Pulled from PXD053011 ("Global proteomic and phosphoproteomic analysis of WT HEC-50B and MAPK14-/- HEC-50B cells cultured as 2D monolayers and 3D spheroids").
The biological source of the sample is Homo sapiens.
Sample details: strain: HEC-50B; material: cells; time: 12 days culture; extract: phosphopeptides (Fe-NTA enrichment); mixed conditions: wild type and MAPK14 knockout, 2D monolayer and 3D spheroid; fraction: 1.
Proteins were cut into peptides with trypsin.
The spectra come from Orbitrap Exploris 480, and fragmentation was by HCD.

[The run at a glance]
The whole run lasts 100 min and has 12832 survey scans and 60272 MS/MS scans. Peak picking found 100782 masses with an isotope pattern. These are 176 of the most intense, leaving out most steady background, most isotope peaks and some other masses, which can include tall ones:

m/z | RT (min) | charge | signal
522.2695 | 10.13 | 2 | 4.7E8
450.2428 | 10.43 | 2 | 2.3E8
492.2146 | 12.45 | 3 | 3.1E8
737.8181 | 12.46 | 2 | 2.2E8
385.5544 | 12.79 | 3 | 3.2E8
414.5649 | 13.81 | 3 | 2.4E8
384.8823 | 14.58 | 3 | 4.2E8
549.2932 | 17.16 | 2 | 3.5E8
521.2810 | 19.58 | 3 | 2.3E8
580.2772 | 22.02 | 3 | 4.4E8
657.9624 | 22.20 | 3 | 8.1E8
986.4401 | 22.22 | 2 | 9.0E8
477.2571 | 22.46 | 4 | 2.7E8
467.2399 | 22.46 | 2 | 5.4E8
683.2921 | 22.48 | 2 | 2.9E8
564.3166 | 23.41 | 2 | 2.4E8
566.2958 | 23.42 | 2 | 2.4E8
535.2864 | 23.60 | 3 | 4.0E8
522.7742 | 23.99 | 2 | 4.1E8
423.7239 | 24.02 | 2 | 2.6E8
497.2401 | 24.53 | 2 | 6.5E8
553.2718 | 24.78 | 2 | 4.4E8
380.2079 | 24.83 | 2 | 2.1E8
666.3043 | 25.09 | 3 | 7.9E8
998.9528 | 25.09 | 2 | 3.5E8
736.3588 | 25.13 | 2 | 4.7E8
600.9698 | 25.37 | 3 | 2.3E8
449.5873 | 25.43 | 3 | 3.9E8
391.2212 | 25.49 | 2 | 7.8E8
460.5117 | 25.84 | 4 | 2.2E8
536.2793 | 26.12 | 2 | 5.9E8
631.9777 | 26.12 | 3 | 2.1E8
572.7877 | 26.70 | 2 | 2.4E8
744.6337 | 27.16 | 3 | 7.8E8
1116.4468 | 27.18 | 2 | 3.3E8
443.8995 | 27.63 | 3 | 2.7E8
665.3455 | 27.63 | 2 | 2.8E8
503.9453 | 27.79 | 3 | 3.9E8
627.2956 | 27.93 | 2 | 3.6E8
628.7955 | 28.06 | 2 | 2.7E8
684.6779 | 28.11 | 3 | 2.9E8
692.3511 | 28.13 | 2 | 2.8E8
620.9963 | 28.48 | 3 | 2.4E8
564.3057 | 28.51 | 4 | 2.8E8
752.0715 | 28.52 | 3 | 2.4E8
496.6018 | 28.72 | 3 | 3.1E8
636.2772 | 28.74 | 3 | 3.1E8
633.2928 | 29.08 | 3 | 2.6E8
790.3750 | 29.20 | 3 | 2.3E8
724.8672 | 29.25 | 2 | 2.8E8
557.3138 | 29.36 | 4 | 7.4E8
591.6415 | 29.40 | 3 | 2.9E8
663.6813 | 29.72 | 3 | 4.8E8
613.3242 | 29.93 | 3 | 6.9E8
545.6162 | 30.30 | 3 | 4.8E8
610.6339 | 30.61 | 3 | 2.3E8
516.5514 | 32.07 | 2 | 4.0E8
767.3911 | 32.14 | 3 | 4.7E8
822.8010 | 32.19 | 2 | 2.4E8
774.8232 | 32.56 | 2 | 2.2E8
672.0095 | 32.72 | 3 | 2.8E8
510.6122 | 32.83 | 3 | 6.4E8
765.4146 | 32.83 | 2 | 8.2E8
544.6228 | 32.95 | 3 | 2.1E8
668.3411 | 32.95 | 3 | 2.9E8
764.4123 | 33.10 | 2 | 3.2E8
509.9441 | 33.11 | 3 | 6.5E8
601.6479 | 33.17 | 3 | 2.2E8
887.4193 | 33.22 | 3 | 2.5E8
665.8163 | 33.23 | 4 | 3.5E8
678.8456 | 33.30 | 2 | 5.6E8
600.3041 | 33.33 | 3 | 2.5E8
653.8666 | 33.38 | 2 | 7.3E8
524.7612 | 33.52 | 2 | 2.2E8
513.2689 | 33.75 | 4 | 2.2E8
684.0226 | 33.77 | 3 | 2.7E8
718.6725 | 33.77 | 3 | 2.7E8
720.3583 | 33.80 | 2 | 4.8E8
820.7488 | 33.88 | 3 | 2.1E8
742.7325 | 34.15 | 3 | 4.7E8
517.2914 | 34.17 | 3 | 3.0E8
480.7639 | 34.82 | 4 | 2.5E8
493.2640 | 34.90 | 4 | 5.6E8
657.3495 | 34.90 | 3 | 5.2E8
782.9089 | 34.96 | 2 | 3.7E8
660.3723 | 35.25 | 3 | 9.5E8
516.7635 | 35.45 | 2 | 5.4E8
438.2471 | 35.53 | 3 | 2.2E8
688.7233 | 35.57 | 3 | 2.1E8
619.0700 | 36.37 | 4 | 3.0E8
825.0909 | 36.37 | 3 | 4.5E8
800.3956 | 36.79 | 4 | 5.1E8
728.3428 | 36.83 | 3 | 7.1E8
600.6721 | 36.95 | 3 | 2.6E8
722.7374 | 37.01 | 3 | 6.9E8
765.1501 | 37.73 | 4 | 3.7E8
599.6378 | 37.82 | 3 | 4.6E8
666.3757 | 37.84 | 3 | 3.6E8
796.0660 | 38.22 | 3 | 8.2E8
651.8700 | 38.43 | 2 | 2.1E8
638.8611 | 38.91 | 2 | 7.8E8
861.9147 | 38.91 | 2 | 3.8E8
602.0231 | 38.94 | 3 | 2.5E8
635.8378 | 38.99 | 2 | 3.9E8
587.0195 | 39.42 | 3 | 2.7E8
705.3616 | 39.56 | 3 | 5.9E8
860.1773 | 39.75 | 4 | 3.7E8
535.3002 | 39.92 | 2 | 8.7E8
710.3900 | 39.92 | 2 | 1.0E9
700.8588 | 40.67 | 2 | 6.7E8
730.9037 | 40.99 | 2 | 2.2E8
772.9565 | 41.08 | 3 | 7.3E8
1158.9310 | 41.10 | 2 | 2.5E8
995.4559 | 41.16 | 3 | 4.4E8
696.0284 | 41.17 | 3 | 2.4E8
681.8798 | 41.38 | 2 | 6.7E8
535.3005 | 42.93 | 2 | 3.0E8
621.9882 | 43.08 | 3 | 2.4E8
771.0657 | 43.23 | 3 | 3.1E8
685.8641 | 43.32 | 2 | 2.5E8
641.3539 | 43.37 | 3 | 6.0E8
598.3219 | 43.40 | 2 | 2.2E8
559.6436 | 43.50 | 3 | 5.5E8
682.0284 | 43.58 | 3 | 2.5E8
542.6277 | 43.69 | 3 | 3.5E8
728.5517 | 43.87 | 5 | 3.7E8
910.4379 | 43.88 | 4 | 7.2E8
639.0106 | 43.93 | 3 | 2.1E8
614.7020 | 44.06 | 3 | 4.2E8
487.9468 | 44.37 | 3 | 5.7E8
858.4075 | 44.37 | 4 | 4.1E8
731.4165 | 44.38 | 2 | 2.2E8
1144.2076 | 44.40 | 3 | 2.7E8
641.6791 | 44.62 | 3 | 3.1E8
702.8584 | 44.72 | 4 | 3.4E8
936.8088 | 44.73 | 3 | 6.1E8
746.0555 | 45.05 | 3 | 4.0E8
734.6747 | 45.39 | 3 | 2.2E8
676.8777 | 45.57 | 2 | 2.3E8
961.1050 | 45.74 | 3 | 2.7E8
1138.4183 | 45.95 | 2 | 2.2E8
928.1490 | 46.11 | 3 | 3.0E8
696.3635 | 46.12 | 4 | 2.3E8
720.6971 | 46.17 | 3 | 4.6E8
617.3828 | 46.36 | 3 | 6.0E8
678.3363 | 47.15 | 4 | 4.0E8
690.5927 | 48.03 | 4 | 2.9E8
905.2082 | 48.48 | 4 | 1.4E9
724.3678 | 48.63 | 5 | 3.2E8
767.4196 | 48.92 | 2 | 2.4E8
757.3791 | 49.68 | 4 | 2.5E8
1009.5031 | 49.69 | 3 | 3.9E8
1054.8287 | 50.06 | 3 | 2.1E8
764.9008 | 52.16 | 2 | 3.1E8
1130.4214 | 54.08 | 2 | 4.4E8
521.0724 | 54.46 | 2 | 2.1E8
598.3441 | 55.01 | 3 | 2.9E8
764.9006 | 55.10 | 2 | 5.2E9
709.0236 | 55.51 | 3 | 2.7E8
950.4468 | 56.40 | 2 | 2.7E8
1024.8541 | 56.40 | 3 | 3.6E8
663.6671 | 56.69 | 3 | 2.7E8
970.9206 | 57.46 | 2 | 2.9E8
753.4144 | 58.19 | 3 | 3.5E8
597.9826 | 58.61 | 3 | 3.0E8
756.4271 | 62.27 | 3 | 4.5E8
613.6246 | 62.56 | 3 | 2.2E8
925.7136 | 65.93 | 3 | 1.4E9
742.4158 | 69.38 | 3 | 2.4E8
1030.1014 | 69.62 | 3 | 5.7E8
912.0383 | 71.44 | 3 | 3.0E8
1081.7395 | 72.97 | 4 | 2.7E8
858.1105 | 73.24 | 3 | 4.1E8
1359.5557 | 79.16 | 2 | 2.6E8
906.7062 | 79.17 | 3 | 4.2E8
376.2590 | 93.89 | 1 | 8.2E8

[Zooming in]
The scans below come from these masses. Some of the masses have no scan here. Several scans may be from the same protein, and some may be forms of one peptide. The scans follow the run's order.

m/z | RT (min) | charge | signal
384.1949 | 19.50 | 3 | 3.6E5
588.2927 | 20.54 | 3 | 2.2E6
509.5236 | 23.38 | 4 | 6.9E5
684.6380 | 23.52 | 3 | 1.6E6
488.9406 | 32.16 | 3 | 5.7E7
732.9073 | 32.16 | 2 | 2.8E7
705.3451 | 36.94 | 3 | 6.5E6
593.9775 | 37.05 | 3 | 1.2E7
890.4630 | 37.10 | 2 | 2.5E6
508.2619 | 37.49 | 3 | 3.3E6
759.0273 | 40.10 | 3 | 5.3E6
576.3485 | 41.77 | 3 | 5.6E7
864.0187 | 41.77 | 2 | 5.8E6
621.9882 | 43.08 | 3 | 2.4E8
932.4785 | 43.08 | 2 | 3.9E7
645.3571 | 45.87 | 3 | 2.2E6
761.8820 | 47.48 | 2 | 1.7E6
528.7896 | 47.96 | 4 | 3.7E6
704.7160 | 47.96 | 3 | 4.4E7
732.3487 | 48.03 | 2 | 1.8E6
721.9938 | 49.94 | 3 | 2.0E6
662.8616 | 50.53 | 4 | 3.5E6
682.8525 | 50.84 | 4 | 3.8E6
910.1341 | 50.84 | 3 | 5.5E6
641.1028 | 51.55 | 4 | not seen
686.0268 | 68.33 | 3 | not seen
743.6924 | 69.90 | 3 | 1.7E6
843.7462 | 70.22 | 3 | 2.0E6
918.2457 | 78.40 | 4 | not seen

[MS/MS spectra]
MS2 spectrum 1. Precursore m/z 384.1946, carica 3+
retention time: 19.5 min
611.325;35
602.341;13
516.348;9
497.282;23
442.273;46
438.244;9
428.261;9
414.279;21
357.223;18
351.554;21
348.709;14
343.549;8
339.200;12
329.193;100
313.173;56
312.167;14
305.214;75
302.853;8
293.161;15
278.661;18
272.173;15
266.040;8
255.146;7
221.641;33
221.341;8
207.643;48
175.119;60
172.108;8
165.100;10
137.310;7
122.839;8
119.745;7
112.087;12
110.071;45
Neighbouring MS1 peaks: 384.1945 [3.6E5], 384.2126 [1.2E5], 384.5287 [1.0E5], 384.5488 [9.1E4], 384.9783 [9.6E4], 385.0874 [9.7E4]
Ions assigned:
  175.119 y_1 +R
  329.193 y_3 +PG
  165.100 y_3²⁺
  428.261 y_4 +V
  442.273 b_1 +[+304.2071]-H
  221.641 b_1²⁺
  278.661 b_2²⁺ +N
  312.167 y_3-NH3
  497.282 y_5-H3PO4
  611.325 y_6-H3PO4
  313.173 b_3-H3PO4²⁺
  414.279 a_1
  110.071 imm H
  112.087 imm R-NH3
  305.214 tag ion
Top hit: [+304.2071]-HNS[+79.9663]VPGR, probability 0.98
Source protein: Homeobox and leucine zipper protein Homez (HOMEZ, Q8IX15)

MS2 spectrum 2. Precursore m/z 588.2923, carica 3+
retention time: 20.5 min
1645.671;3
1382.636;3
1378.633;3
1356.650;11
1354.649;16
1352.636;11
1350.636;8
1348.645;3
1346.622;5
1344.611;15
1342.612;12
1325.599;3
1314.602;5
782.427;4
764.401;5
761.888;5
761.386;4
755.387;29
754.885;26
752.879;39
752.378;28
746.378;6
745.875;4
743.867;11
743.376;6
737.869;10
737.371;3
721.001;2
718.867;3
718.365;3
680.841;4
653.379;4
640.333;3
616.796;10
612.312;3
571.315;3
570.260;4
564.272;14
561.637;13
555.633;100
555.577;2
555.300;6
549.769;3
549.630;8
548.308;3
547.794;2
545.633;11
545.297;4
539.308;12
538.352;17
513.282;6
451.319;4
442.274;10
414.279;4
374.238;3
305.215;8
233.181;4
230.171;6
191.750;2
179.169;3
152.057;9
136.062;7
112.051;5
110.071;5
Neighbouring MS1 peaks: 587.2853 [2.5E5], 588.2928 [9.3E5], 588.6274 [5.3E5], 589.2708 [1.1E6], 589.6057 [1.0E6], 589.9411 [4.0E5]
Ions assigned:
  451.319 y_1 +K[+304.2071]
  538.352 y_2 +S
  653.379 y_3 +D
  782.427 y_4 +E
  513.282 y_6²⁺ +SR
  442.274 b_1 +[+304.2071]-H
  571.315 b_2 +E
  547.794 y_7-H3PO4²⁺
  612.312 y_8-H3PO4²⁺
  640.333 b_3-H3PO4
  564.272 b_7-H3PO4²⁺
  414.279 a_1
  555.633 p-H3PO4³⁺
  110.071 imm H
  305.215 tag ion
Top hit: [+304.2071]-HES[+79.9663]SREDSK[+304.2071], probability 0.90; alternatively [+304.2071]-HESS[+79.9663]REDSK[+304.2071], probability 0.05
Source protein: Corepressor interacting with RBPJ 1 (CIR1, Q86X95)

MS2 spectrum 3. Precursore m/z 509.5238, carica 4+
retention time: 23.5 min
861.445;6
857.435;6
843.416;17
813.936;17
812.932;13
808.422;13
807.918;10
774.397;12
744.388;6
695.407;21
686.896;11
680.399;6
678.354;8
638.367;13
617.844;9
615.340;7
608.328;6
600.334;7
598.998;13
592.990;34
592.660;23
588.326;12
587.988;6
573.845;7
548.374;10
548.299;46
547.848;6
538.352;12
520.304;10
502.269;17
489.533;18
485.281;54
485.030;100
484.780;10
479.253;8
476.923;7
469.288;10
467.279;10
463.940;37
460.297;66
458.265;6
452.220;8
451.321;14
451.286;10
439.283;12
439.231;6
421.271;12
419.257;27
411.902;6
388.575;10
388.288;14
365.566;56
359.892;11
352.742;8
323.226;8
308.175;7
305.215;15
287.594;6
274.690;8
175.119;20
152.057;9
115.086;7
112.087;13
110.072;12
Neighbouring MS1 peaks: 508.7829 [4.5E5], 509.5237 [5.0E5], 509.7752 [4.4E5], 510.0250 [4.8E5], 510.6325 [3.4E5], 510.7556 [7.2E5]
Ions assigned:
  451.321 y_1 +K[+304.2071]
  548.374 y_2 +P
  274.690 y_2²⁺
  352.742 y_3²⁺ +R
  421.271 y_4²⁺ +H
  547.848 y_6²⁺ +PR
  365.566 y_6³⁺
  744.388 y_9²⁺ +PES[+79.9663]
  419.257 b_1 +[+304.2071]-N
  548.299 b_2 +E
  774.397 b_4 +PE
  695.407 y_9-H3PO4²⁺
  843.416 b_5-H3PO4
  520.304 a_2
  485.030 p-H3PO4⁴⁺
  110.072 imm H
  112.087 imm R-NH3
  305.215 tag ion
  485.281 p-H3PO4⁴⁺ isotope
Top hit: [+304.2071]-NEPES[+79.9663]PRHRPK[+304.2071], probability 0.99
Source protein: Pre-mRNA-splicing factor ATP-dependent RNA helicase PRP16 (DHX38, Q92620)

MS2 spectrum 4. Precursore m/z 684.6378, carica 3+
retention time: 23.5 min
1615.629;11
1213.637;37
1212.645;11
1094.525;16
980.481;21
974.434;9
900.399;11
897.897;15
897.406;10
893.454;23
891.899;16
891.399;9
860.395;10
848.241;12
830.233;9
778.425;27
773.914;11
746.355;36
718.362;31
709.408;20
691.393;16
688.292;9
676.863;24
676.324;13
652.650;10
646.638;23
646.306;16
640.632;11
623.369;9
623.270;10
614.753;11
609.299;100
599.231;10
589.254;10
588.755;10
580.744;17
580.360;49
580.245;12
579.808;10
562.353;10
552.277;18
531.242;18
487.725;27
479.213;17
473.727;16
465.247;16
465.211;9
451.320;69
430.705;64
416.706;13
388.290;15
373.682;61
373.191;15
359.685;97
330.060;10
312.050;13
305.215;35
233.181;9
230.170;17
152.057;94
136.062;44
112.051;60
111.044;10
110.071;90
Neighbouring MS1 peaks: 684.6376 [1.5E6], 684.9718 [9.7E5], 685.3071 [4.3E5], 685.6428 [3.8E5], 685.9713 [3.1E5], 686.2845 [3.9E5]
Ions assigned:
  451.320 y_1 +K[+304.2071]
  580.360 y_2 +E
  709.408 y_3 +E
  465.247 b_1 +[+304.2071]-C[+57.0215]
  552.277 b_2 +S
  609.299 b_3 +G
  746.355 b_4 +H
  373.682 b_4²⁺
  860.395 b_5 +N
  430.705 b_5²⁺
  974.434 b_6 +N
  487.725 b_6²⁺
  531.242 b_7²⁺ +S
  588.755 b_8²⁺ +D
  562.353 y_2-H2O
  691.393 y_3-H2O
  778.425 y_4-H3PO4
  893.454 y_5-H3PO4
  980.481 y_6-H3PO4
  1094.525 y_7-H3PO4
  479.213 b_6-NH3²⁺
  580.245 b_8-NH3²⁺
  623.270 b_9-H3PO4²⁺
  718.362 a_4
  110.071 imm H
  305.215 tag ion
  589.254 b_8²⁺ isotope
Top hit: [+304.2071]-C[+57.0215]SGHNNSDS[+79.9663]EEK[+304.2071], probability 0.99
Source protein: Corepressor interacting with RBPJ 1 (CIR1, Q86X95)

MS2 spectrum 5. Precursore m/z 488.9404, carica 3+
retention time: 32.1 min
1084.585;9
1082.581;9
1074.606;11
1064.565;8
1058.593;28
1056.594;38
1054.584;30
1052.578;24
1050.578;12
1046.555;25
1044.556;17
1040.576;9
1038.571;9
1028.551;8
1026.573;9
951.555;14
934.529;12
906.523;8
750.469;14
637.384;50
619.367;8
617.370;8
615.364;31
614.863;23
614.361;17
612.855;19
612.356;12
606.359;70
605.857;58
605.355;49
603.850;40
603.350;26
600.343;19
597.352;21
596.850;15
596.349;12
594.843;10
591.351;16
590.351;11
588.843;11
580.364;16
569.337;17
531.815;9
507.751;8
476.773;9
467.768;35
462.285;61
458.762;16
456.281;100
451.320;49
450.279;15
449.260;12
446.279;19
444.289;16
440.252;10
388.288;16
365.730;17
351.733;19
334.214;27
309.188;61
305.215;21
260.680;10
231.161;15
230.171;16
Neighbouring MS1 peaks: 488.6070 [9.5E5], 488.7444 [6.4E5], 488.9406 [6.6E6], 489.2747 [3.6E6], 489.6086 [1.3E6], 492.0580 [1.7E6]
Ions assigned:
  451.320 y_1 +K[+304.2071]
  580.364 y_2 +E
  637.384 y_3 +G
  750.469 y_4 +L
  231.161 b_1²⁺ +[+304.2071]-R
  507.751 b_6²⁺
  906.523 y_6-H3PO4
  617.370 b_3-H3PO4
  309.188 b_3-H3PO4²⁺
  365.730 b_4-H3PO4²⁺
  458.762 b_6-H3PO4²⁺
  456.281 p-H3PO4³⁺
  305.215 tag ion
Top hit: [+304.2071]-RSS[+79.9663]LGEK[+304.2071], probability 0.85; alternatively [+304.2071]-RS[+79.9663]SLGEK[+304.2071], probability 0.15
Source protein: Rab11 family-interacting protein 5 (RAB11FIP5, Q9BXF6)

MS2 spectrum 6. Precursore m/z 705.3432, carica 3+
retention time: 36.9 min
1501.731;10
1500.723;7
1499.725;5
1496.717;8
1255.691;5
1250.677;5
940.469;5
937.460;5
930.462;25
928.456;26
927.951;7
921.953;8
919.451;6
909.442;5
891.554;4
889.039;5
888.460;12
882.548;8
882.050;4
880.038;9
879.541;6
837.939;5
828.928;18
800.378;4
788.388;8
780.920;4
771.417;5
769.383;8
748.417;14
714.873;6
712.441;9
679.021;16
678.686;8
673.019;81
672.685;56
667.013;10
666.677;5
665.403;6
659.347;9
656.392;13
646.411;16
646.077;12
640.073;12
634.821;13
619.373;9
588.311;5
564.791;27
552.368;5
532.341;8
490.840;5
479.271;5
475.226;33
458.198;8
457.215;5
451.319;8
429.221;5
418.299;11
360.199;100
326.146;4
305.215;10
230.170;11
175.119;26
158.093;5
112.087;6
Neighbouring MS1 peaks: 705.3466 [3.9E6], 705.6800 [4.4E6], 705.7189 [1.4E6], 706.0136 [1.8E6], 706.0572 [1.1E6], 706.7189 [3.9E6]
Ions assigned:
  175.119 y_1 +R
  360.199 y_3 +GQ
  475.226 y_4 +N[+0.9840]
  588.311 y_5 +I
  659.347 y_6 +A
  788.388 y_7 +E
  418.299 b_1 +[+304.2071]-L
  532.341 b_2 +N
  619.373 b_3 +S
  748.417 b_4 +E
  158.093 y_1-NH3
  457.215 y_4-H2O
  458.198 y_4-NH3
  634.821 y_12-H3PO4²⁺
  714.873 b_11-H3PO4²⁺
  771.417 b_12-H3PO4²⁺
  828.928 b_13-H3PO4²⁺
  672.685 p-H3PO4³⁺
  112.087 imm R-NH3
  305.215 tag ion
  673.019 p-H3PO4³⁺ isotope
Top hit: [+304.2071]-LNSEASPS[+79.9663]REAIN[+0.9840]GQR, probability 0.75
Source protein: Chromatin assembly factor 1 subunit A (CHAF1A, Q13111), if the peptide is right

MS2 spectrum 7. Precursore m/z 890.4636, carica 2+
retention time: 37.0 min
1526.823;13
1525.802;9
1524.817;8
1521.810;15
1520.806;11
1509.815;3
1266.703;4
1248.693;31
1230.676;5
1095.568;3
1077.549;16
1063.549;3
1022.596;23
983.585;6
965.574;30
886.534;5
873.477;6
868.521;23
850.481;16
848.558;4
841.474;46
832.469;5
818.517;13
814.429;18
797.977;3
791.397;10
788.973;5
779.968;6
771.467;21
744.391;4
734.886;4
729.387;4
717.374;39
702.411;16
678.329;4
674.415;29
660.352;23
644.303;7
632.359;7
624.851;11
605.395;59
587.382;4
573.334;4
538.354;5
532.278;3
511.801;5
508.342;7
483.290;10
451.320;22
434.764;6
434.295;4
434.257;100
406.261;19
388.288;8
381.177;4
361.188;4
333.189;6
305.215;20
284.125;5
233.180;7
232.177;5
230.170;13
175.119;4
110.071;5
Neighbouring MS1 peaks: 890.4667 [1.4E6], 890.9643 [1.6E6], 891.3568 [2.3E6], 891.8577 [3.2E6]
Ions assigned:
  451.320 y_1 +K[+304.2071]
  508.342 y_2 +G
  605.395 y_3 +P
  1063.549 y_7
  532.278 y_7²⁺
  434.257 b_1 +[+304.2071]-E
  660.352 b_3 +PE
  717.374 b_4 +G
  814.429 b_5 +P
  434.295 y_1-NH3
  587.382 y_3-H2O
  674.415 y_4-H3PO4
  771.467 y_5-H3PO4
  868.521 y_6-H3PO4
  434.764 y_6-H3PO4²⁺
  965.574 y_7-H3PO4
  483.290 y_7-H3PO4²⁺
  1022.596 y_8-H3PO4
  511.801 y_8-H3PO4²⁺
  1248.693 y_10-H3PO4
  624.851 y_10-H3PO4²⁺
  1077.549 b_8-H3PO4
  406.261 a_1
  632.359 a_3
  841.474 p-H3PO4²⁺
  284.125 internal-PEG
  381.177 internal-PEGP
  305.215 tag ion
Top hit: [+304.2071]-EPEGPPPS[+79.9663]PGK[+304.2071], probability 0.99
Source protein: Forkhead box protein L2 (FOXL2, P58012)

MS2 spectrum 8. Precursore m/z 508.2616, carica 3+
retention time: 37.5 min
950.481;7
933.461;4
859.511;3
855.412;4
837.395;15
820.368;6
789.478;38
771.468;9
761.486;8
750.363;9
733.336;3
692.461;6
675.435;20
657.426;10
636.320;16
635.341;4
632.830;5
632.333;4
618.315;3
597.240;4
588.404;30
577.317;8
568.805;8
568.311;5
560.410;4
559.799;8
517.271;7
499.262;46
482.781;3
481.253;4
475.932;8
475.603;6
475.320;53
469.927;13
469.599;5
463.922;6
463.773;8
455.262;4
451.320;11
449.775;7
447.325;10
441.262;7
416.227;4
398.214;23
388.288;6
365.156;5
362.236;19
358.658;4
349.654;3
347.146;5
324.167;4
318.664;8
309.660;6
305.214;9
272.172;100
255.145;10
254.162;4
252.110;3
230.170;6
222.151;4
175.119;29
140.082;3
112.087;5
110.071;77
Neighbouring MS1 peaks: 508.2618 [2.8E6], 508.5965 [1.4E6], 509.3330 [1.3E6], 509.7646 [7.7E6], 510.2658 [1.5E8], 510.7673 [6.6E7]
Ions assigned:
  175.119 y_1 +R
  272.172 y_2 +P
  597.240 y_5 +TGS[+79.9663]
  362.236 b_1 +[+304.2071]-G
  475.320 b_2 +L
  588.404 b_3 +L
  675.435 b_4 +S
  789.478 b_5 +N
  463.773 b_6²⁺ +H
  254.162 y_2-H2O
  255.145 y_2-NH3
  398.214 y_4-H3PO4
  499.262 y_5-H3PO4
  636.320 y_6-H3PO4
  318.664 y_6-H3PO4²⁺
  750.363 y_7-H3PO4
  837.395 y_8-H3PO4
  950.481 y_9-H3PO4
  657.426 b_4-H2O
  771.468 b_5-H2O
  455.262 b_6-NH3²⁺
  577.317 b_9-H3PO4²⁺
  447.325 a_2
  560.410 a_3
  761.486 a_5
  475.603 p-H3PO4³⁺
  252.110 internal-NH
  110.071 imm H
  112.087 imm R-NH3
  305.214 tag ion
Top hit: [+304.2071]-GLLSNHTGS[+79.9663]PR, probability 0.98
Source protein: Chromatin assembly factor 1 subunit A (CHAF1A, Q13111)

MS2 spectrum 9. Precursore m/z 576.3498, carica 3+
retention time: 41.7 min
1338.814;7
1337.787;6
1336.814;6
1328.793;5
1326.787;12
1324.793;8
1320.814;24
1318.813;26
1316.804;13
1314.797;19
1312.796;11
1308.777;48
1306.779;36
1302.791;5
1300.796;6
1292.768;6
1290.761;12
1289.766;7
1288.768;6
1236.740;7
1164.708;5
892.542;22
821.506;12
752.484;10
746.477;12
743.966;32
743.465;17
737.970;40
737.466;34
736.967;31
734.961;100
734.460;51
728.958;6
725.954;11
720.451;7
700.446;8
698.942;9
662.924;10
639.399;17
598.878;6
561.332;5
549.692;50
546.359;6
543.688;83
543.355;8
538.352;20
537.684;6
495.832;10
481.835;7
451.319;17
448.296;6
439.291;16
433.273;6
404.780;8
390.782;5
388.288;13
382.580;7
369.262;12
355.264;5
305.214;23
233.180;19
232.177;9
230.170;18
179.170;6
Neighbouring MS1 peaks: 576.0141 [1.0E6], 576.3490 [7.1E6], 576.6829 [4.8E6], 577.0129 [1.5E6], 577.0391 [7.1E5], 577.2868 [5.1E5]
Ions assigned:
  451.319 y_1 +K[+304.2071]
  538.352 y_2 +S
  639.399 y_3 +T
  752.484 y_4 +L
  369.262 b_1²⁺ +[+304.2071]-K[+304.2071]
  404.780 b_2²⁺ +A
  821.506 y_5-H3PO4
  892.542 y_6-H3PO4
  439.291 b_3-H3PO4²⁺
  495.832 b_4-H3PO4²⁺
  546.359 b_5-H3PO4²⁺
  543.688 p-H3PO4³⁺
  305.214 tag ion
Top hit: [+304.2071]-K[+304.2071]AS[+79.9663]LTSK[+304.2071], probability 0.98
Source protein: Ubiquitin-associated protein 2-like (UBAP2L, Q14157) (or a close relative)

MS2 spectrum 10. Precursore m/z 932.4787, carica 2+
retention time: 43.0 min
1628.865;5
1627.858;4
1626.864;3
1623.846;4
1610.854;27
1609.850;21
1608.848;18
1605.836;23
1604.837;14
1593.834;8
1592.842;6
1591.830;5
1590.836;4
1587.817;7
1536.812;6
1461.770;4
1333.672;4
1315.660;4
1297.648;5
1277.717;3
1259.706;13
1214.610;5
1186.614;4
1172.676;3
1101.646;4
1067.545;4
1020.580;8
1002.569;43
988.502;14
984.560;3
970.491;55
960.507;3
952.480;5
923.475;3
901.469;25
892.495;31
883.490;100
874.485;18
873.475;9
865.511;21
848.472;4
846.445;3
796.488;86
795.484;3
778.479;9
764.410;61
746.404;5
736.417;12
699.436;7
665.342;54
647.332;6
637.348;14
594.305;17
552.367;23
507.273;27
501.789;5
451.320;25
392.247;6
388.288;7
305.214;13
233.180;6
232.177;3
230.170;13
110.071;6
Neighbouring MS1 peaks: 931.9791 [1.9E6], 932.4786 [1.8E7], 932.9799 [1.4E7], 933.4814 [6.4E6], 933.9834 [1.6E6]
Ions assigned:
  451.320 y_1 +K[+304.2071]
  552.367 y_2 +T
  699.436 y_3 +F
  796.488 y_4 +P
  392.247 b_1 +[+304.2071]-S
  507.273 b_2 +D
  594.305 b_3 +S
  665.342 b_4 +A
  764.410 b_5 +V
  901.469 b_6 +H
  778.479 y_4-H2O
  865.511 y_5-H3PO4
  1002.569 y_6-H3PO4
  501.789 y_6-H3PO4²⁺
  1101.646 y_7-H3PO4
  1172.676 y_8-H3PO4
  1259.706 y_9-H3PO4
  647.332 b_4-H2O
  746.404 b_5-H2O
  970.491 b_7-H3PO4
  1067.545 b_8-H3PO4
  1214.610 b_9-H3PO4
  1315.660 b_10-H3PO4
  637.348 a_4
  736.417 a_5
  873.475 a_6
  883.490 p-H3PO4²⁺
  923.475 p-H2O²⁺
  110.071 imm H
  305.214 tag ion
Top hit: [+304.2071]-SDSAVHS[+79.9663]PFTK[+304.2071], probability 0.99
Source protein: Ubiquitin-associated protein 2-like (UBAP2L, Q14157)

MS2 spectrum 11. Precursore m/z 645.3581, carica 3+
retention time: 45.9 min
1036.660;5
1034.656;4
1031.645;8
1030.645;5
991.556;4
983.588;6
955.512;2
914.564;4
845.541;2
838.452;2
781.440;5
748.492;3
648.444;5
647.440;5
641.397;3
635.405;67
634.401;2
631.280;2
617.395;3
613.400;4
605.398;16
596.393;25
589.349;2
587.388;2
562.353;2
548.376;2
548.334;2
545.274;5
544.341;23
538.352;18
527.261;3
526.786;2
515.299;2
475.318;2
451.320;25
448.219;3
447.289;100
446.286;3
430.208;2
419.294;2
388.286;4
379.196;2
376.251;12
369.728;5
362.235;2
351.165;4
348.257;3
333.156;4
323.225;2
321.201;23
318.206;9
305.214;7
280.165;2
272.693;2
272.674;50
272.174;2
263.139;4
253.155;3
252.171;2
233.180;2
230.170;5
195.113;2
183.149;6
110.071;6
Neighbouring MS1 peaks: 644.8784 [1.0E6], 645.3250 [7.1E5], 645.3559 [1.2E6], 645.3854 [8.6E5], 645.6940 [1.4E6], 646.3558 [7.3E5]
Ions assigned:
  451.320 y_1 +K[+304.2071]
  538.352 y_2 +S
  635.405 y_3 +P
  318.206 y_3²⁺
  748.492 y_4 +L
  845.541 y_5 +P
  376.251 b_1 +[+304.2071]-A
  447.289 b_2 +A
  544.341 b_3 +P
  641.397 b_4 +P
  617.395 y_3-H2O
  914.564 y_6-H3PO4
  991.556 b_8-H3PO4
  348.257 a_1
  419.294 a_2
  613.400 a_4
  195.113 internal-PP
  379.196 internal-PPPS
  305.214 tag ion
Top hit: [+304.2071]-AAPPPPSS[+79.9663]PLPSK[+304.2071], probability 0.80; alternatively [+304.2071]-AAPPPPS[+79.9663]SPLPSK[+304.2071], probability 0.15
Source protein: Ubiquitin-associated protein 2-like (UBAP2L, Q14157)

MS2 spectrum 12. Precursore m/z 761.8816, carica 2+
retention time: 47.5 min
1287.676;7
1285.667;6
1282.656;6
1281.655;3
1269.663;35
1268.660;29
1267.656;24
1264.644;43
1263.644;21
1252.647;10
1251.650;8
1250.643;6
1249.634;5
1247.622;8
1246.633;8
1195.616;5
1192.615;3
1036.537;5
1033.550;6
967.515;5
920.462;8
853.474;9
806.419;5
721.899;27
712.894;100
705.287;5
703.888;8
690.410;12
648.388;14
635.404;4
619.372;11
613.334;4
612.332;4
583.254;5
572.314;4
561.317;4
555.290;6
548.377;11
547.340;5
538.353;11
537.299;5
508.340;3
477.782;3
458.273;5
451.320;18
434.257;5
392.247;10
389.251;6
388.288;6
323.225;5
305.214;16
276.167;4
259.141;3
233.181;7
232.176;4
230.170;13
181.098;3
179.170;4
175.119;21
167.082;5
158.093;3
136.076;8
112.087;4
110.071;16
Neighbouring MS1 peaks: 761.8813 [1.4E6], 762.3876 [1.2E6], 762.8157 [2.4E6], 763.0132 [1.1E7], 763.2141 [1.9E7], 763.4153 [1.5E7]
Ions assigned:
  175.119 y_1 +R
  276.167 y_2 +T
  389.251 y_3 +L
  392.247 b_1 +[+304.2071]-S
  619.372 b_3 +LN
  690.410 b_4 +A
  853.474 b_5 +Y
  967.515 b_6 +N
  158.093 y_1-NH3
  259.141 y_2-NH3
  458.273 y_4-H3PO4
  572.314 y_5-H3PO4
  806.419 y_7-H3PO4
  920.462 y_8-H3PO4
  1033.550 y_9-H3PO4
  1036.537 b_7-H3PO4
  712.894 p-H3PO4²⁺
  112.087 imm R-NH3
  136.076 imm Y
  305.214 tag ion
Top hit: [+304.2071]-SLNAYNS[+79.9663]LTR, probability 0.99
Source protein: Semaphorin-6A (SEMA6A, Q9H2E6)

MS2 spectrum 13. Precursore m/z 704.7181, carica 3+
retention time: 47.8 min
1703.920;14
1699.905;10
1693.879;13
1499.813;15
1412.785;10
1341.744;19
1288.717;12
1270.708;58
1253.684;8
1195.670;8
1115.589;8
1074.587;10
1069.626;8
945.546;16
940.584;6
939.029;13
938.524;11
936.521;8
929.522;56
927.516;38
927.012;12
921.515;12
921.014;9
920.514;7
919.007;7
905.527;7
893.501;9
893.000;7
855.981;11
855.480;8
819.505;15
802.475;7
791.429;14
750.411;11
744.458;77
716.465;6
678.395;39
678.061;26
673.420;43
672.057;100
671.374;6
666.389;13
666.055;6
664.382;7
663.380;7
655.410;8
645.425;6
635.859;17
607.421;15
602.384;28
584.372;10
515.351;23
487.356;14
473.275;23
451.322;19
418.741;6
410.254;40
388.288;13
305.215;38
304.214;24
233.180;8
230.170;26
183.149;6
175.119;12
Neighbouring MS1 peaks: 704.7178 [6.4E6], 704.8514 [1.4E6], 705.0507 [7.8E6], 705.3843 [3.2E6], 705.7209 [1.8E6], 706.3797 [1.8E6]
Ions assigned:
  451.322 y_1 +K[+304.2071]
  607.421 y_2 +R
  304.214 y_2²⁺
  819.505 y_4 +PD
  410.254 y_4²⁺
  515.351 b_2 +[+304.2071]-PL
  602.384 b_3 +S
  673.420 b_4 +A
  744.458 b_5 +A
  940.584 b_7 +PV
  1069.626 b_8 +E
  802.475 y_4-NH3
  945.546 y_6-H3PO4
  473.275 y_6-H3PO4²⁺
  1074.587 y_7-H3PO4
  1270.708 y_9-H3PO4
  635.859 y_9-H3PO4²⁺
  1341.744 y_10-H3PO4
  671.374 y_10-H3PO4²⁺
  1412.785 y_11-H3PO4
  1499.813 y_12-H3PO4
  750.411 y_12-H3PO4²⁺
  584.372 b_3-H2O
  655.410 b_4-H2O
  1195.670 b_10-H3PO4
  487.356 a_2
  645.425 a_4
  716.465 a_5
  672.057 p-H3PO4³⁺
  305.215 tag ion
Top hit: [+304.2071]-PLSAAPVEGS[+79.9663]PDRK[+304.2071], probability 0.99
Source protein: Rab11 family-interacting protein 5 (RAB11FIP5, Q9BXF6)

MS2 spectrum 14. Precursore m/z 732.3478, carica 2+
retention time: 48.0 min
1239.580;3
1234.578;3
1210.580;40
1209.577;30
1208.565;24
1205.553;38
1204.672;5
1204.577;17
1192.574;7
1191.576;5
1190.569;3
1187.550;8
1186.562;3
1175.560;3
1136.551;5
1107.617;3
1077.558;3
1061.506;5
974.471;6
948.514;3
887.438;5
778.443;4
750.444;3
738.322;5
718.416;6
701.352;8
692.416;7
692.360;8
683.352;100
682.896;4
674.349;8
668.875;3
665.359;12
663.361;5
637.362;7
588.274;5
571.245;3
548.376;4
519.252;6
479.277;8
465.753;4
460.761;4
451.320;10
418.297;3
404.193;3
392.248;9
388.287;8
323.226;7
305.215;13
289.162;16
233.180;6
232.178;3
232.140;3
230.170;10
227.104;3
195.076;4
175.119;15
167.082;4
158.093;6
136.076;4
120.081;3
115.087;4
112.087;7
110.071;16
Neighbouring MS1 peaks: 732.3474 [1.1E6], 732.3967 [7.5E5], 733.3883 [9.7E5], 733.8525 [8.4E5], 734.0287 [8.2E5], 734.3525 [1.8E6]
Ions assigned:
  175.119 y_1 +R
  232.140 y_2 +G
  289.162 y_3 +G
  519.252 y_5 +TE
  392.248 b_1 +[+304.2071]-S
  479.277 b_2 +S
  665.359 b_3 +W
  778.443 b_4 +L
  158.093 y_1-NH3
  588.274 y_6-H3PO4
  701.352 y_7-H3PO4
  887.438 y_8-H3PO4
  974.471 y_9-H3PO4
  948.514 b_6-H3PO4
  1077.558 b_7-H3PO4
  637.362 a_3
  750.444 a_4
  683.352 p-H3PO4²⁺
  112.087 imm R-NH3
  305.215 tag ion
Top hit: [+304.2071]-SSWLS[+79.9663]TEGGR, probability 0.98
Source protein: Rab11 family-interacting protein 5 (RAB11FIP5, Q9BXF6)

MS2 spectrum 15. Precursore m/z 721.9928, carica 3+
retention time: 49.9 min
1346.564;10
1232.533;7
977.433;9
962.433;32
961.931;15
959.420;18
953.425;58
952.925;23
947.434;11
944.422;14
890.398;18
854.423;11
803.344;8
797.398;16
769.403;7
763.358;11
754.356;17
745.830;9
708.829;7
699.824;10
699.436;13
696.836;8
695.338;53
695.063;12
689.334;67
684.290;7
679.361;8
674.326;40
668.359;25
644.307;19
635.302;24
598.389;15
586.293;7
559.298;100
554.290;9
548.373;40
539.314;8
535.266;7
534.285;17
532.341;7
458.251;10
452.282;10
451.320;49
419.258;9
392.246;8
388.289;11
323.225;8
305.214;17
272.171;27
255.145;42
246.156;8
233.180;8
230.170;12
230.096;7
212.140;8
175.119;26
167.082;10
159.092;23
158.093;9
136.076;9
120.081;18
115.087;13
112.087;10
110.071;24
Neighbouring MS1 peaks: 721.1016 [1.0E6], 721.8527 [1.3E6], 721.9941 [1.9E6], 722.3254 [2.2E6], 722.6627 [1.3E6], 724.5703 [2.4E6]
Ions assigned:
  175.119 y_1 +R
  272.171 y_2 +P
  458.251 y_3 +W
  559.298 y_4 +T
  674.326 y_5 +D
  890.398 y_7 +TD
  684.290 y_11²⁺
  452.282 b_1 +[+304.2071]-F
  539.314 b_2 +S
  668.359 b_3 +E
  797.398 b_4 +E
  854.423 b_5 +G
  554.290 b_7²⁺ +PR
  745.830 b_10²⁺ +S[+79.9663]TD
  803.344 b_11²⁺ +D
  158.093 y_1-NH3
  255.145 y_2-NH3
  959.420 y_8-H3PO4
  635.302 y_11-H3PO4²⁺
  699.824 y_12-H3PO4²⁺
  696.836 b_10-H3PO4²⁺
  754.356 b_11-H3PO4²⁺
  769.403 a_4
  689.334 p-H3PO4³⁺
  112.087 imm R-NH3
  120.081 imm F
  159.092 imm W
  305.214 tag ion
Top hit: [+304.2071]-FSEEGPRS[+79.9663]TDDTWPR, probability 0.95
Source protein: Rab11 family-interacting protein 5 (RAB11FIP5, Q9BXF6)

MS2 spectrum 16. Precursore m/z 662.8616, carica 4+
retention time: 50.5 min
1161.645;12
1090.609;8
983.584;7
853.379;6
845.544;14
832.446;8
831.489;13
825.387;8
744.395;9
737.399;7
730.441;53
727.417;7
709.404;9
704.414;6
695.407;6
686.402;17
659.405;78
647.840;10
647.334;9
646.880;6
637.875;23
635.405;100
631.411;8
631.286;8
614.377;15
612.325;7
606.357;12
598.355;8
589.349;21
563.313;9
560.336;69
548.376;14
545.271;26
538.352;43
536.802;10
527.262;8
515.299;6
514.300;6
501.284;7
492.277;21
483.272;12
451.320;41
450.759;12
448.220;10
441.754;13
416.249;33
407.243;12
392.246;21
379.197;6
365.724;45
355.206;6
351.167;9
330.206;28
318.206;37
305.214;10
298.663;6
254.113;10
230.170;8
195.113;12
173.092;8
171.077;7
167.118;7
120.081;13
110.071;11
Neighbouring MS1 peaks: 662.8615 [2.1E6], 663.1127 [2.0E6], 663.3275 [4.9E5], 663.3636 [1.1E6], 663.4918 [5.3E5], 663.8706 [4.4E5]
Ions assigned:
  451.320 y_1 +K[+304.2071]
  538.352 y_2 +S
  635.405 y_3 +P
  318.206 y_3²⁺
  845.544 y_5 +PL
  744.395 y_11²⁺
  392.246 b_1 +[+304.2071]-S
  560.336 b_3 +PA
  659.405 b_4 +V
  730.441 b_5 +A
  831.489 b_6 +T
  1090.609 b_9 +STA
  1161.645 b_10 +A
  598.355 y_9-H3PO4²⁺
  646.880 y_10-H3PO4²⁺
  695.407 y_11-H3PO4²⁺
  631.411 a_4
  167.118 internal-PP-CO
  173.092 internal-AT
  195.113 internal-PP
  379.197 internal-PPPS
  305.214 tag ion
Top hit: [+304.2071]-SPAVATSTAAPPPPSS[+79.9663]PLPSK[+304.2071], probability 0.75; alternatively [+304.2071]-SPAVATSTAAPPPPS[+79.9663]SPLPSK[+304.2071], probability 0.20
Source protein: Ubiquitin-associated protein 2-like (UBAP2L, Q14157)

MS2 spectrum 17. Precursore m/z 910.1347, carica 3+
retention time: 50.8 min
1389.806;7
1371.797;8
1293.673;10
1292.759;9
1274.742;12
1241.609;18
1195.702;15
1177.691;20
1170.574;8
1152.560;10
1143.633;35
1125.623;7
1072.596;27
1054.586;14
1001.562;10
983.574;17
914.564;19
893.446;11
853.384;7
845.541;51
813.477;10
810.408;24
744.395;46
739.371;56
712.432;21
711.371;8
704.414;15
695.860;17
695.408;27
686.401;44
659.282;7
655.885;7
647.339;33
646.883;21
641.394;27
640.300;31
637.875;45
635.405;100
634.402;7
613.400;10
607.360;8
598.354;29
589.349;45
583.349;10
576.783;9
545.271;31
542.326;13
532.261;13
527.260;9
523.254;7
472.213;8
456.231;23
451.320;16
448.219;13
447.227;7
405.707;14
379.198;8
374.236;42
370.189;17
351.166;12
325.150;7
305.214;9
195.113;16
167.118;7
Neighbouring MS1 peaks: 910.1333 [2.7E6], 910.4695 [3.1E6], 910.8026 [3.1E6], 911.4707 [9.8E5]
Ions assigned:
  451.320 y_1 +K[+304.2071]
  635.405 y_3 +PS
  845.541 y_5 +PL
  1293.673 y_9
  647.339 y_9²⁺
  744.395 y_11²⁺ +PP
  472.213 b_1 +[+304.2071]-S[+79.9663]
  640.300 b_3 +PA
  739.371 b_4 +V
  810.408 b_5 +A
  1170.574 b_9
  1241.609 b_10 +A
  914.564 y_6-H3PO4
  1195.702 y_9-H3PO4
  598.354 y_9-H3PO4²⁺
  1292.759 y_10-H3PO4
  646.883 y_10-H3PO4²⁺
  1389.806 y_11-H3PO4
  695.408 y_11-H3PO4²⁺
  542.326 b_3-H3PO4
  641.394 b_4-H3PO4
  712.432 b_5-H3PO4
  813.477 b_6-H3PO4
  893.446 b_6-H2O
  1001.562 b_8-H3PO4
  1072.596 b_9-H3PO4
  1152.560 b_9-H2O
  1143.633 b_10-H3PO4
  711.371 a_4
  167.118 internal-PP-CO
  195.113 internal-PP
  379.198 internal-PPPS
  659.282 internal-PPSS[+79.9663]PL
  305.214 tag ion
Top hit: [+304.2071]-S[+79.9663]PAVATSTAAPPPPSS[+79.9663]PLPSK[+304.2071], probability 0.95
Source protein: Ubiquitin-associated protein 2-like (UBAP2L, Q14157)

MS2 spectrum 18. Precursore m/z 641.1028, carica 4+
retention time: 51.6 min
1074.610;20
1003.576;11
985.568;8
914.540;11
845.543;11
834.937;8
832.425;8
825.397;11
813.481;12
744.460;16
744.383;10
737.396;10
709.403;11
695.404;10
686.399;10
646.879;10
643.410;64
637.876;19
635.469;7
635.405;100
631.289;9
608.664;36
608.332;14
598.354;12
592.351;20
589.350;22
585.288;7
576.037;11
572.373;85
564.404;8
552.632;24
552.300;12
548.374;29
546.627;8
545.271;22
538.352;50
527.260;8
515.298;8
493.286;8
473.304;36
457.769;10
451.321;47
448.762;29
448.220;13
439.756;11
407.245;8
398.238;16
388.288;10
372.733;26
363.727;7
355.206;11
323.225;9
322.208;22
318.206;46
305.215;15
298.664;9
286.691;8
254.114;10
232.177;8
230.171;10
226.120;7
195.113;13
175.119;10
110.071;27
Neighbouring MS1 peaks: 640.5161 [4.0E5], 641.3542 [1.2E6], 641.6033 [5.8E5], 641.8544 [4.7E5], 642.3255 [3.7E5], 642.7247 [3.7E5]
Relative to scan 17, this peptide measures about 167.00 Da lighter. Shared peaks include that scan's y_1, y_3 and y_5. Shifted by that mass: scan 17's b_3 to 473.304 (b_2 here), b_4 to 572.373 (b_3 here), b_5 to 643.410 (b_4 here), b_9 to 1003.576 (b_8 here), b_10 to 1074.610 (b_9 here).
Ions assigned:
  451.321 y_1 +K[+304.2071]
  538.352 y_2 +S
  635.405 y_3 +P
  318.206 y_3²⁺
  845.543 y_5 +PL
  473.304 b_2 +[+304.2071]-PA
  572.373 b_3 +V
  643.410 b_4 +A
  744.460 b_5 +T
  1003.576 b_8 +STA
  1074.610 b_9 +A
  598.354 y_9-H3PO4²⁺
  646.879 y_10-H3PO4²⁺
  695.404 y_11-H3PO4²⁺
  813.481 b_6-H2O
  985.568 b_8-H2O
  195.113 internal-PP
  305.215 tag ion
Top hit: [+304.2071]-PAVATSTAAPPPPSS[+79.9663]PLPSK[+304.2071], probability 0.80; alternatively [+304.2071]-PAVATSTAAPPPPS[+79.9663]SPLPSK[+304.2071], probability 0.20
Source protein: Ubiquitin-associated protein 2-like (UBAP2L, Q14157)

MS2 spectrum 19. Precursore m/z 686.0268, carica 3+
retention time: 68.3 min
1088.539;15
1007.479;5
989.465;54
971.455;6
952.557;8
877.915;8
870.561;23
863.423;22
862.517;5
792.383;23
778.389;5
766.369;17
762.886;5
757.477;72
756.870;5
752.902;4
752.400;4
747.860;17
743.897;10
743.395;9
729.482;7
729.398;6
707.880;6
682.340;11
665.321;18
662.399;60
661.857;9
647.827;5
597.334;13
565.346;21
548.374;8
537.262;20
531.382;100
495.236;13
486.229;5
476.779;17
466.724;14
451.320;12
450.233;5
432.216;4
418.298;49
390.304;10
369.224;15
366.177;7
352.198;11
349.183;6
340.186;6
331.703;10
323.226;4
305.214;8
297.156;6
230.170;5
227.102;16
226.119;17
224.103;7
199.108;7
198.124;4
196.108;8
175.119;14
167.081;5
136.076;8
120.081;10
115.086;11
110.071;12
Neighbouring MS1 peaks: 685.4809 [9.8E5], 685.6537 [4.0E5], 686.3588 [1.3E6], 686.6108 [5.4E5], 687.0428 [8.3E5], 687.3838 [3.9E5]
Ions assigned:
  175.119 y_1 +R
  349.183 y_3 +SS
  450.233 y_4 +T
  537.262 y_5 +S
  665.321 y_6 +Q
  766.369 y_7 +T
  863.423 y_8 +P
  432.216 y_8²⁺
  418.298 b_1 +[+304.2071]-I
  531.382 b_2 +I
  757.477 b_4 +PE
  870.561 b_5 +L
  466.724 y_9-H3PO4²⁺
  989.465 y_10-H3PO4
  495.236 y_10-H3PO4²⁺
  1088.539 y_11-H3PO4
  390.304 a_1
  729.482 a_4
  199.108 internal-PT
  227.102 internal-PE
  340.186 internal-IPE
  305.214 tag ion
Top hit: [+304.2071]-IIPELVGS[+79.9663]PTQSTSSR, probability 0.99
Source protein: Bromodomain and WD repeat-containing protein 1 (BRWD1, Q9NSI6)

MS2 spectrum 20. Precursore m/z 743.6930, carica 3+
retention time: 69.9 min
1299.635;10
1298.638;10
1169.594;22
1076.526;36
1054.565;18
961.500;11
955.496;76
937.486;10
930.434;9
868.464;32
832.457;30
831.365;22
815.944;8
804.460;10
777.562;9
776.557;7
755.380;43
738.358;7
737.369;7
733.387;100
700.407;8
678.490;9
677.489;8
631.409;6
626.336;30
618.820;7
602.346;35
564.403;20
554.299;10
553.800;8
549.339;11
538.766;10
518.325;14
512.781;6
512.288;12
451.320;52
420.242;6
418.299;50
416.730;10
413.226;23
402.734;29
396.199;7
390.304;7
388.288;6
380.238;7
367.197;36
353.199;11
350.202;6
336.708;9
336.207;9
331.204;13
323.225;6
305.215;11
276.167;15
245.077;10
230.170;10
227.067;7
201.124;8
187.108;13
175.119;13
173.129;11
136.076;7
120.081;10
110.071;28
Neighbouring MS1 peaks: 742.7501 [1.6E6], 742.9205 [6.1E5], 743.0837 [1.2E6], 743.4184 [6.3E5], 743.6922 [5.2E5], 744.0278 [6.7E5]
Ions assigned:
  175.119 y_1 +R
  276.167 y_2 +T
  413.226 y_3 +H
  626.336 y_5 +NV
  755.380 y_6 +E
  868.464 y_7 +L
  955.496 y_8 +S
  1054.565 y_9 +V
  1169.594 y_10 +D
  1298.638 y_11 +E
  418.299 b_1 +[+304.2071]-L
  549.339 b_2 +M
  831.365 b_4 +S[+79.9663]D
  930.434 b_5 +V
  396.199 y_3-NH3
  737.369 y_6-H2O
  738.358 y_6-NH3
  937.486 y_8-H2O
  733.387 b_4-H3PO4
  832.457 b_5-H3PO4
  961.500 b_6-H3PO4
  1076.526 b_7-H3PO4
  390.304 a_1
  173.129 internal-SL-CO
  187.108 internal-VS
  201.124 internal-SL
  227.067 internal-ED-H2O
  245.077 internal-ED
  110.071 imm H
  305.215 tag ion
  1299.635 y_11 isotope
Top hit: [+304.2071]-LMS[+79.9663]DVEDVSLENVHTR at M+1, probability 0.99
Source protein: Bromodomain and WD repeat-containing protein 1 (BRWD1, Q9NSI6)

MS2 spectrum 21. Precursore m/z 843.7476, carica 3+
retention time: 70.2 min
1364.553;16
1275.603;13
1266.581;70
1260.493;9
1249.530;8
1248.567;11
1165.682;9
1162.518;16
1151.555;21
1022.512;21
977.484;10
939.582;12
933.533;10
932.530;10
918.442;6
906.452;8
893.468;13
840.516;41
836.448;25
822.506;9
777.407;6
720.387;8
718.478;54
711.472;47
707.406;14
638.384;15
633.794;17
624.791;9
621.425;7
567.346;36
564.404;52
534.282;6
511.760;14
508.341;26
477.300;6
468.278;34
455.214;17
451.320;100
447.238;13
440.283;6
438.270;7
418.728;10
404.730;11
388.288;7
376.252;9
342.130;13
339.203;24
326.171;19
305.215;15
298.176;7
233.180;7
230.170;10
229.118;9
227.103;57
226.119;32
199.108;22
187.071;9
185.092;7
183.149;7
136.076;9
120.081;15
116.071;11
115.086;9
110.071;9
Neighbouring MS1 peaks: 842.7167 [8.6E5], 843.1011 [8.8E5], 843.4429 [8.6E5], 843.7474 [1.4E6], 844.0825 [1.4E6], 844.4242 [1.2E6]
Ions assigned:
  451.320 y_1 +K[+304.2071]
  564.404 y_2 +L
  711.472 y_3 +F
  840.516 y_4 +E
  939.582 y_5 +V
  1165.682 y_7 +PE
  468.278 b_1 +[+304.2071]-Y
  567.346 b_2 +V
  638.384 b_3 +A
  1249.530 b_8
  1364.553 b_9 +D
  822.506 y_4-H2O
  707.406 b_4-H3PO4
  836.448 b_5-H3PO4
  893.468 b_6-H3PO4
  1022.512 b_7-H3PO4
  1151.555 b_8-H3PO4
  1266.581 b_9-H3PO4
  440.283 a_1
  187.071 internal-EG
  199.108 internal-PE-CO
  227.103 internal-PE
  229.118 internal-EV
  326.171 internal-PEV
  342.130 internal-EDP
  455.214 internal-PEVE
  120.081 imm F
  136.076 imm Y
  305.215 tag ion
Top hit: [+304.2071]-YVAS[+79.9663]EGEEDPEVEFLK[+304.2071], probability 0.99
Source protein: Corepressor interacting with RBPJ 1 (CIR1, Q86X95)

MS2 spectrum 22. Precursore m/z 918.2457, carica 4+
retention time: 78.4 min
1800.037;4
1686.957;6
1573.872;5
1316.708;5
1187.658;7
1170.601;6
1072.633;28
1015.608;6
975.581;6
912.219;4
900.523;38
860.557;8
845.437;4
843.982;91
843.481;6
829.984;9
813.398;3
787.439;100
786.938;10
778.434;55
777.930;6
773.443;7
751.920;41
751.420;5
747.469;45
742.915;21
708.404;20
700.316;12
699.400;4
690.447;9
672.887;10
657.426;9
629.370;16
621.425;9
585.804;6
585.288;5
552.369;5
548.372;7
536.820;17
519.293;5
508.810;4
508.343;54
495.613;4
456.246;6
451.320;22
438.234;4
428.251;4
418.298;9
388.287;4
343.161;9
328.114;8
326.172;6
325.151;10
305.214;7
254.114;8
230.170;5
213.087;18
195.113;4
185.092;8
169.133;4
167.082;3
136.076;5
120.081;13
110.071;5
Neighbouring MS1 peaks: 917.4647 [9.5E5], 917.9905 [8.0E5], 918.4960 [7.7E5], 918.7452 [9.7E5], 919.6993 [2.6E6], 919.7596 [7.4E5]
Ions assigned:
  451.320 y_1 +K[+304.2071]
  508.343 y_2 +G
  621.425 y_3 +L
  845.437 y_5 +GS[+79.9663]
  1170.601 y_8 +PDL
  585.804 y_8²⁺
  1015.608 b_3 +[+304.2071]-K[+304.2071]YD
  629.370 b_5²⁺ +LE
  672.887 b_6²⁺ +S
  708.404 b_7²⁺ +A
  751.920 b_8²⁺ +S
  1573.872 b_9 +A
  787.439 b_9²⁺
  1686.957 b_10 +I
  843.982 b_10²⁺
  1800.037 b_11 +L
  900.523 b_11²⁺
  690.447 y_4-H3PO4
  747.469 y_5-H3PO4
  860.557 y_6-H3PO4
  975.581 y_7-H3PO4
  1072.633 y_8-H3PO4
  536.820 y_8-H3PO4²⁺
  1187.658 y_9-H3PO4
  1316.708 y_10-H3PO4
  699.400 b_7-H2O²⁺
  742.915 b_8-H2O²⁺
  778.434 b_9-H2O²⁺
  167.082 internal-PS-H2O
  185.092 internal-PS
  213.087 internal-DP
  326.172 internal-PDL
  328.114 internal-DPD
  343.161 internal-PSSA
  456.246 internal-PSSAI
  585.288 internal-PSSAIE
  136.076 imm Y
  305.214 tag ion
Top hit: [+304.2071]-K[+304.2071]YDLESASAILPSSAIEDPDLGS[+79.9663]LGK[+304.2071] at M+1, probability 0.99
Source protein: Rab11 family-interacting protein 5 (RAB11FIP5, Q9BXF6)

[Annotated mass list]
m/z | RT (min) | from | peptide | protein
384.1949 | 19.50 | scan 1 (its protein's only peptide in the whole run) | [+304.2071]-HNS[+79.9663]VPGR | HOMEZ (rests on one peptide)
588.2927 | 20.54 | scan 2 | [+304.2071]-HES[+79.9663]SREDSK[+304.2071] (site uncertain) | CIR1
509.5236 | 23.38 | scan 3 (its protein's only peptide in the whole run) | [+304.2071]-NEPES[+79.9663]PRHRPK[+304.2071] | DHX38 (rests on one peptide)
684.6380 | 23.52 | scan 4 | [+304.2071]-C[+57.0215]SGHNNSDS[+79.9663]EEK[+304.2071] | CIR1
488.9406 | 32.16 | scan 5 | [+304.2071]-RSS[+79.9663]LGEK[+304.2071] (site uncertain) | RAB11FIP5
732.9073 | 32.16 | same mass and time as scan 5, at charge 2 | [+304.2071]-RSS[+79.9663]LGEK[+304.2071] (site uncertain) | RAB11FIP5
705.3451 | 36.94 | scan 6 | [+304.2071]-LNSEASPS[+79.9663]REAIN[+0.9840]GQR (uncertain) | CHAF1A, if the peptide is right
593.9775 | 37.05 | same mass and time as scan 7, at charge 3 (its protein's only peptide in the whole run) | [+304.2071]-EPEGPPPS[+79.9663]PGK[+304.2071] | FOXL2 (rests on one peptide)
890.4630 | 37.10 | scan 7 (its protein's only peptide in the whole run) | [+304.2071]-EPEGPPPS[+79.9663]PGK[+304.2071] | FOXL2 (rests on one peptide)
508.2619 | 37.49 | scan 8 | [+304.2071]-GLLSNHTGS[+79.9663]PR | CHAF1A
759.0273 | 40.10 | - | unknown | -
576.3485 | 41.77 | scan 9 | [+304.2071]-K[+304.2071]AS[+79.9663]LTSK[+304.2071] | UBAP2L (or a close relative)
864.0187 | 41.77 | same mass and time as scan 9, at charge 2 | [+304.2071]-K[+304.2071]AS[+79.9663]LTSK[+304.2071] | UBAP2L (or a close relative)
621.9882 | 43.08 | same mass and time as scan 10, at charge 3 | [+304.2071]-SDSAVHS[+79.9663]PFTK[+304.2071] | UBAP2L
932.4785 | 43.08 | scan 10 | [+304.2071]-SDSAVHS[+79.9663]PFTK[+304.2071] | UBAP2L
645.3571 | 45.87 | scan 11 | [+304.2071]-AAPPPPSS[+79.9663]PLPSK[+304.2071] (site uncertain) | UBAP2L
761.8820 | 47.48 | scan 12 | [+304.2071]-SLNAYNS[+79.9663]LTR | SEMA6A
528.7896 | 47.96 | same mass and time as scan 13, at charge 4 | [+304.2071]-PLSAAPVEGS[+79.9663]PDRK[+304.2071] | RAB11FIP5
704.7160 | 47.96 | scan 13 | [+304.2071]-PLSAAPVEGS[+79.9663]PDRK[+304.2071] | RAB11FIP5
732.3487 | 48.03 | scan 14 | [+304.2071]-SSWLS[+79.9663]TEGGR | RAB11FIP5
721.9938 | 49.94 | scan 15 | [+304.2071]-FSEEGPRS[+79.9663]TDDTWPR | RAB11FIP5
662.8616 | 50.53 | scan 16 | [+304.2071]-SPAVATSTAAPPPPSS[+79.9663]PLPSK[+304.2071] (site uncertain) | UBAP2L
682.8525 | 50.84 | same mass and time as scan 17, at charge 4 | [+304.2071]-S[+79.9663]PAVATSTAAPPPPSS[+79.9663]PLPSK[+304.2071] | UBAP2L
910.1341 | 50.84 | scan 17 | [+304.2071]-S[+79.9663]PAVATSTAAPPPPSS[+79.9663]PLPSK[+304.2071] | UBAP2L
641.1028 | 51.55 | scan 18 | [+304.2071]-PAVATSTAAPPPPSS[+79.9663]PLPSK[+304.2071] (site uncertain) | UBAP2L
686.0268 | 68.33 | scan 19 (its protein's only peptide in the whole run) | [+304.2071]-IIPELVGS[+79.9663]PTQSTSSR | BRWD1 (rests on one peptide)
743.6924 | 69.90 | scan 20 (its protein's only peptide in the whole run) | [+304.2071]-LMS[+79.9663]DVEDVSLENVHTR at M+1 | BRWD1 (rests on one peptide)
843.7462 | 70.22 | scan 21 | [+304.2071]-YVAS[+79.9663]EGEEDPEVEFLK[+304.2071] | CIR1
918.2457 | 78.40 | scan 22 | [+304.2071]-K[+304.2071]YDLESASAILPSSAIEDPDLGS[+79.9663]LGK[+304.2071] at M+1 | RAB11FIP5

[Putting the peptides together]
- Scans 2, 4 and 21: 3 peptides of Corepressor interacting with RBPJ 1 (CIR1, Q86X95). These scans cover residues 199-214, 299-310 and 341-349 of its 450 residues.
- Scans 5, 13, 14, 15 and 22: 5 peptides of Rab11 family-interacting protein 5 (RAB11FIP5, Q9BXF6). These scans cover residues 202-227, 282-291, 375-389, 480-486 and 529-542 of its 653 residues.
- Scans 9, 10, 11, 16, 17 and 18: 5 peptides of Ubiquitin-associated protein 2-like (UBAP2L, Q14157). These scans cover residues 410-420, 439-459 and 491-497 of its 1087 residues. 1 of the peptides could also come from a close relative.
- Scans 19 and 20: 2 peptides of Bromodomain and WD repeat-containing protein 1 (BRWD1, Q9NSI6). These scans cover residues 1468-1483 and 1941-1956 of its 2320 residues.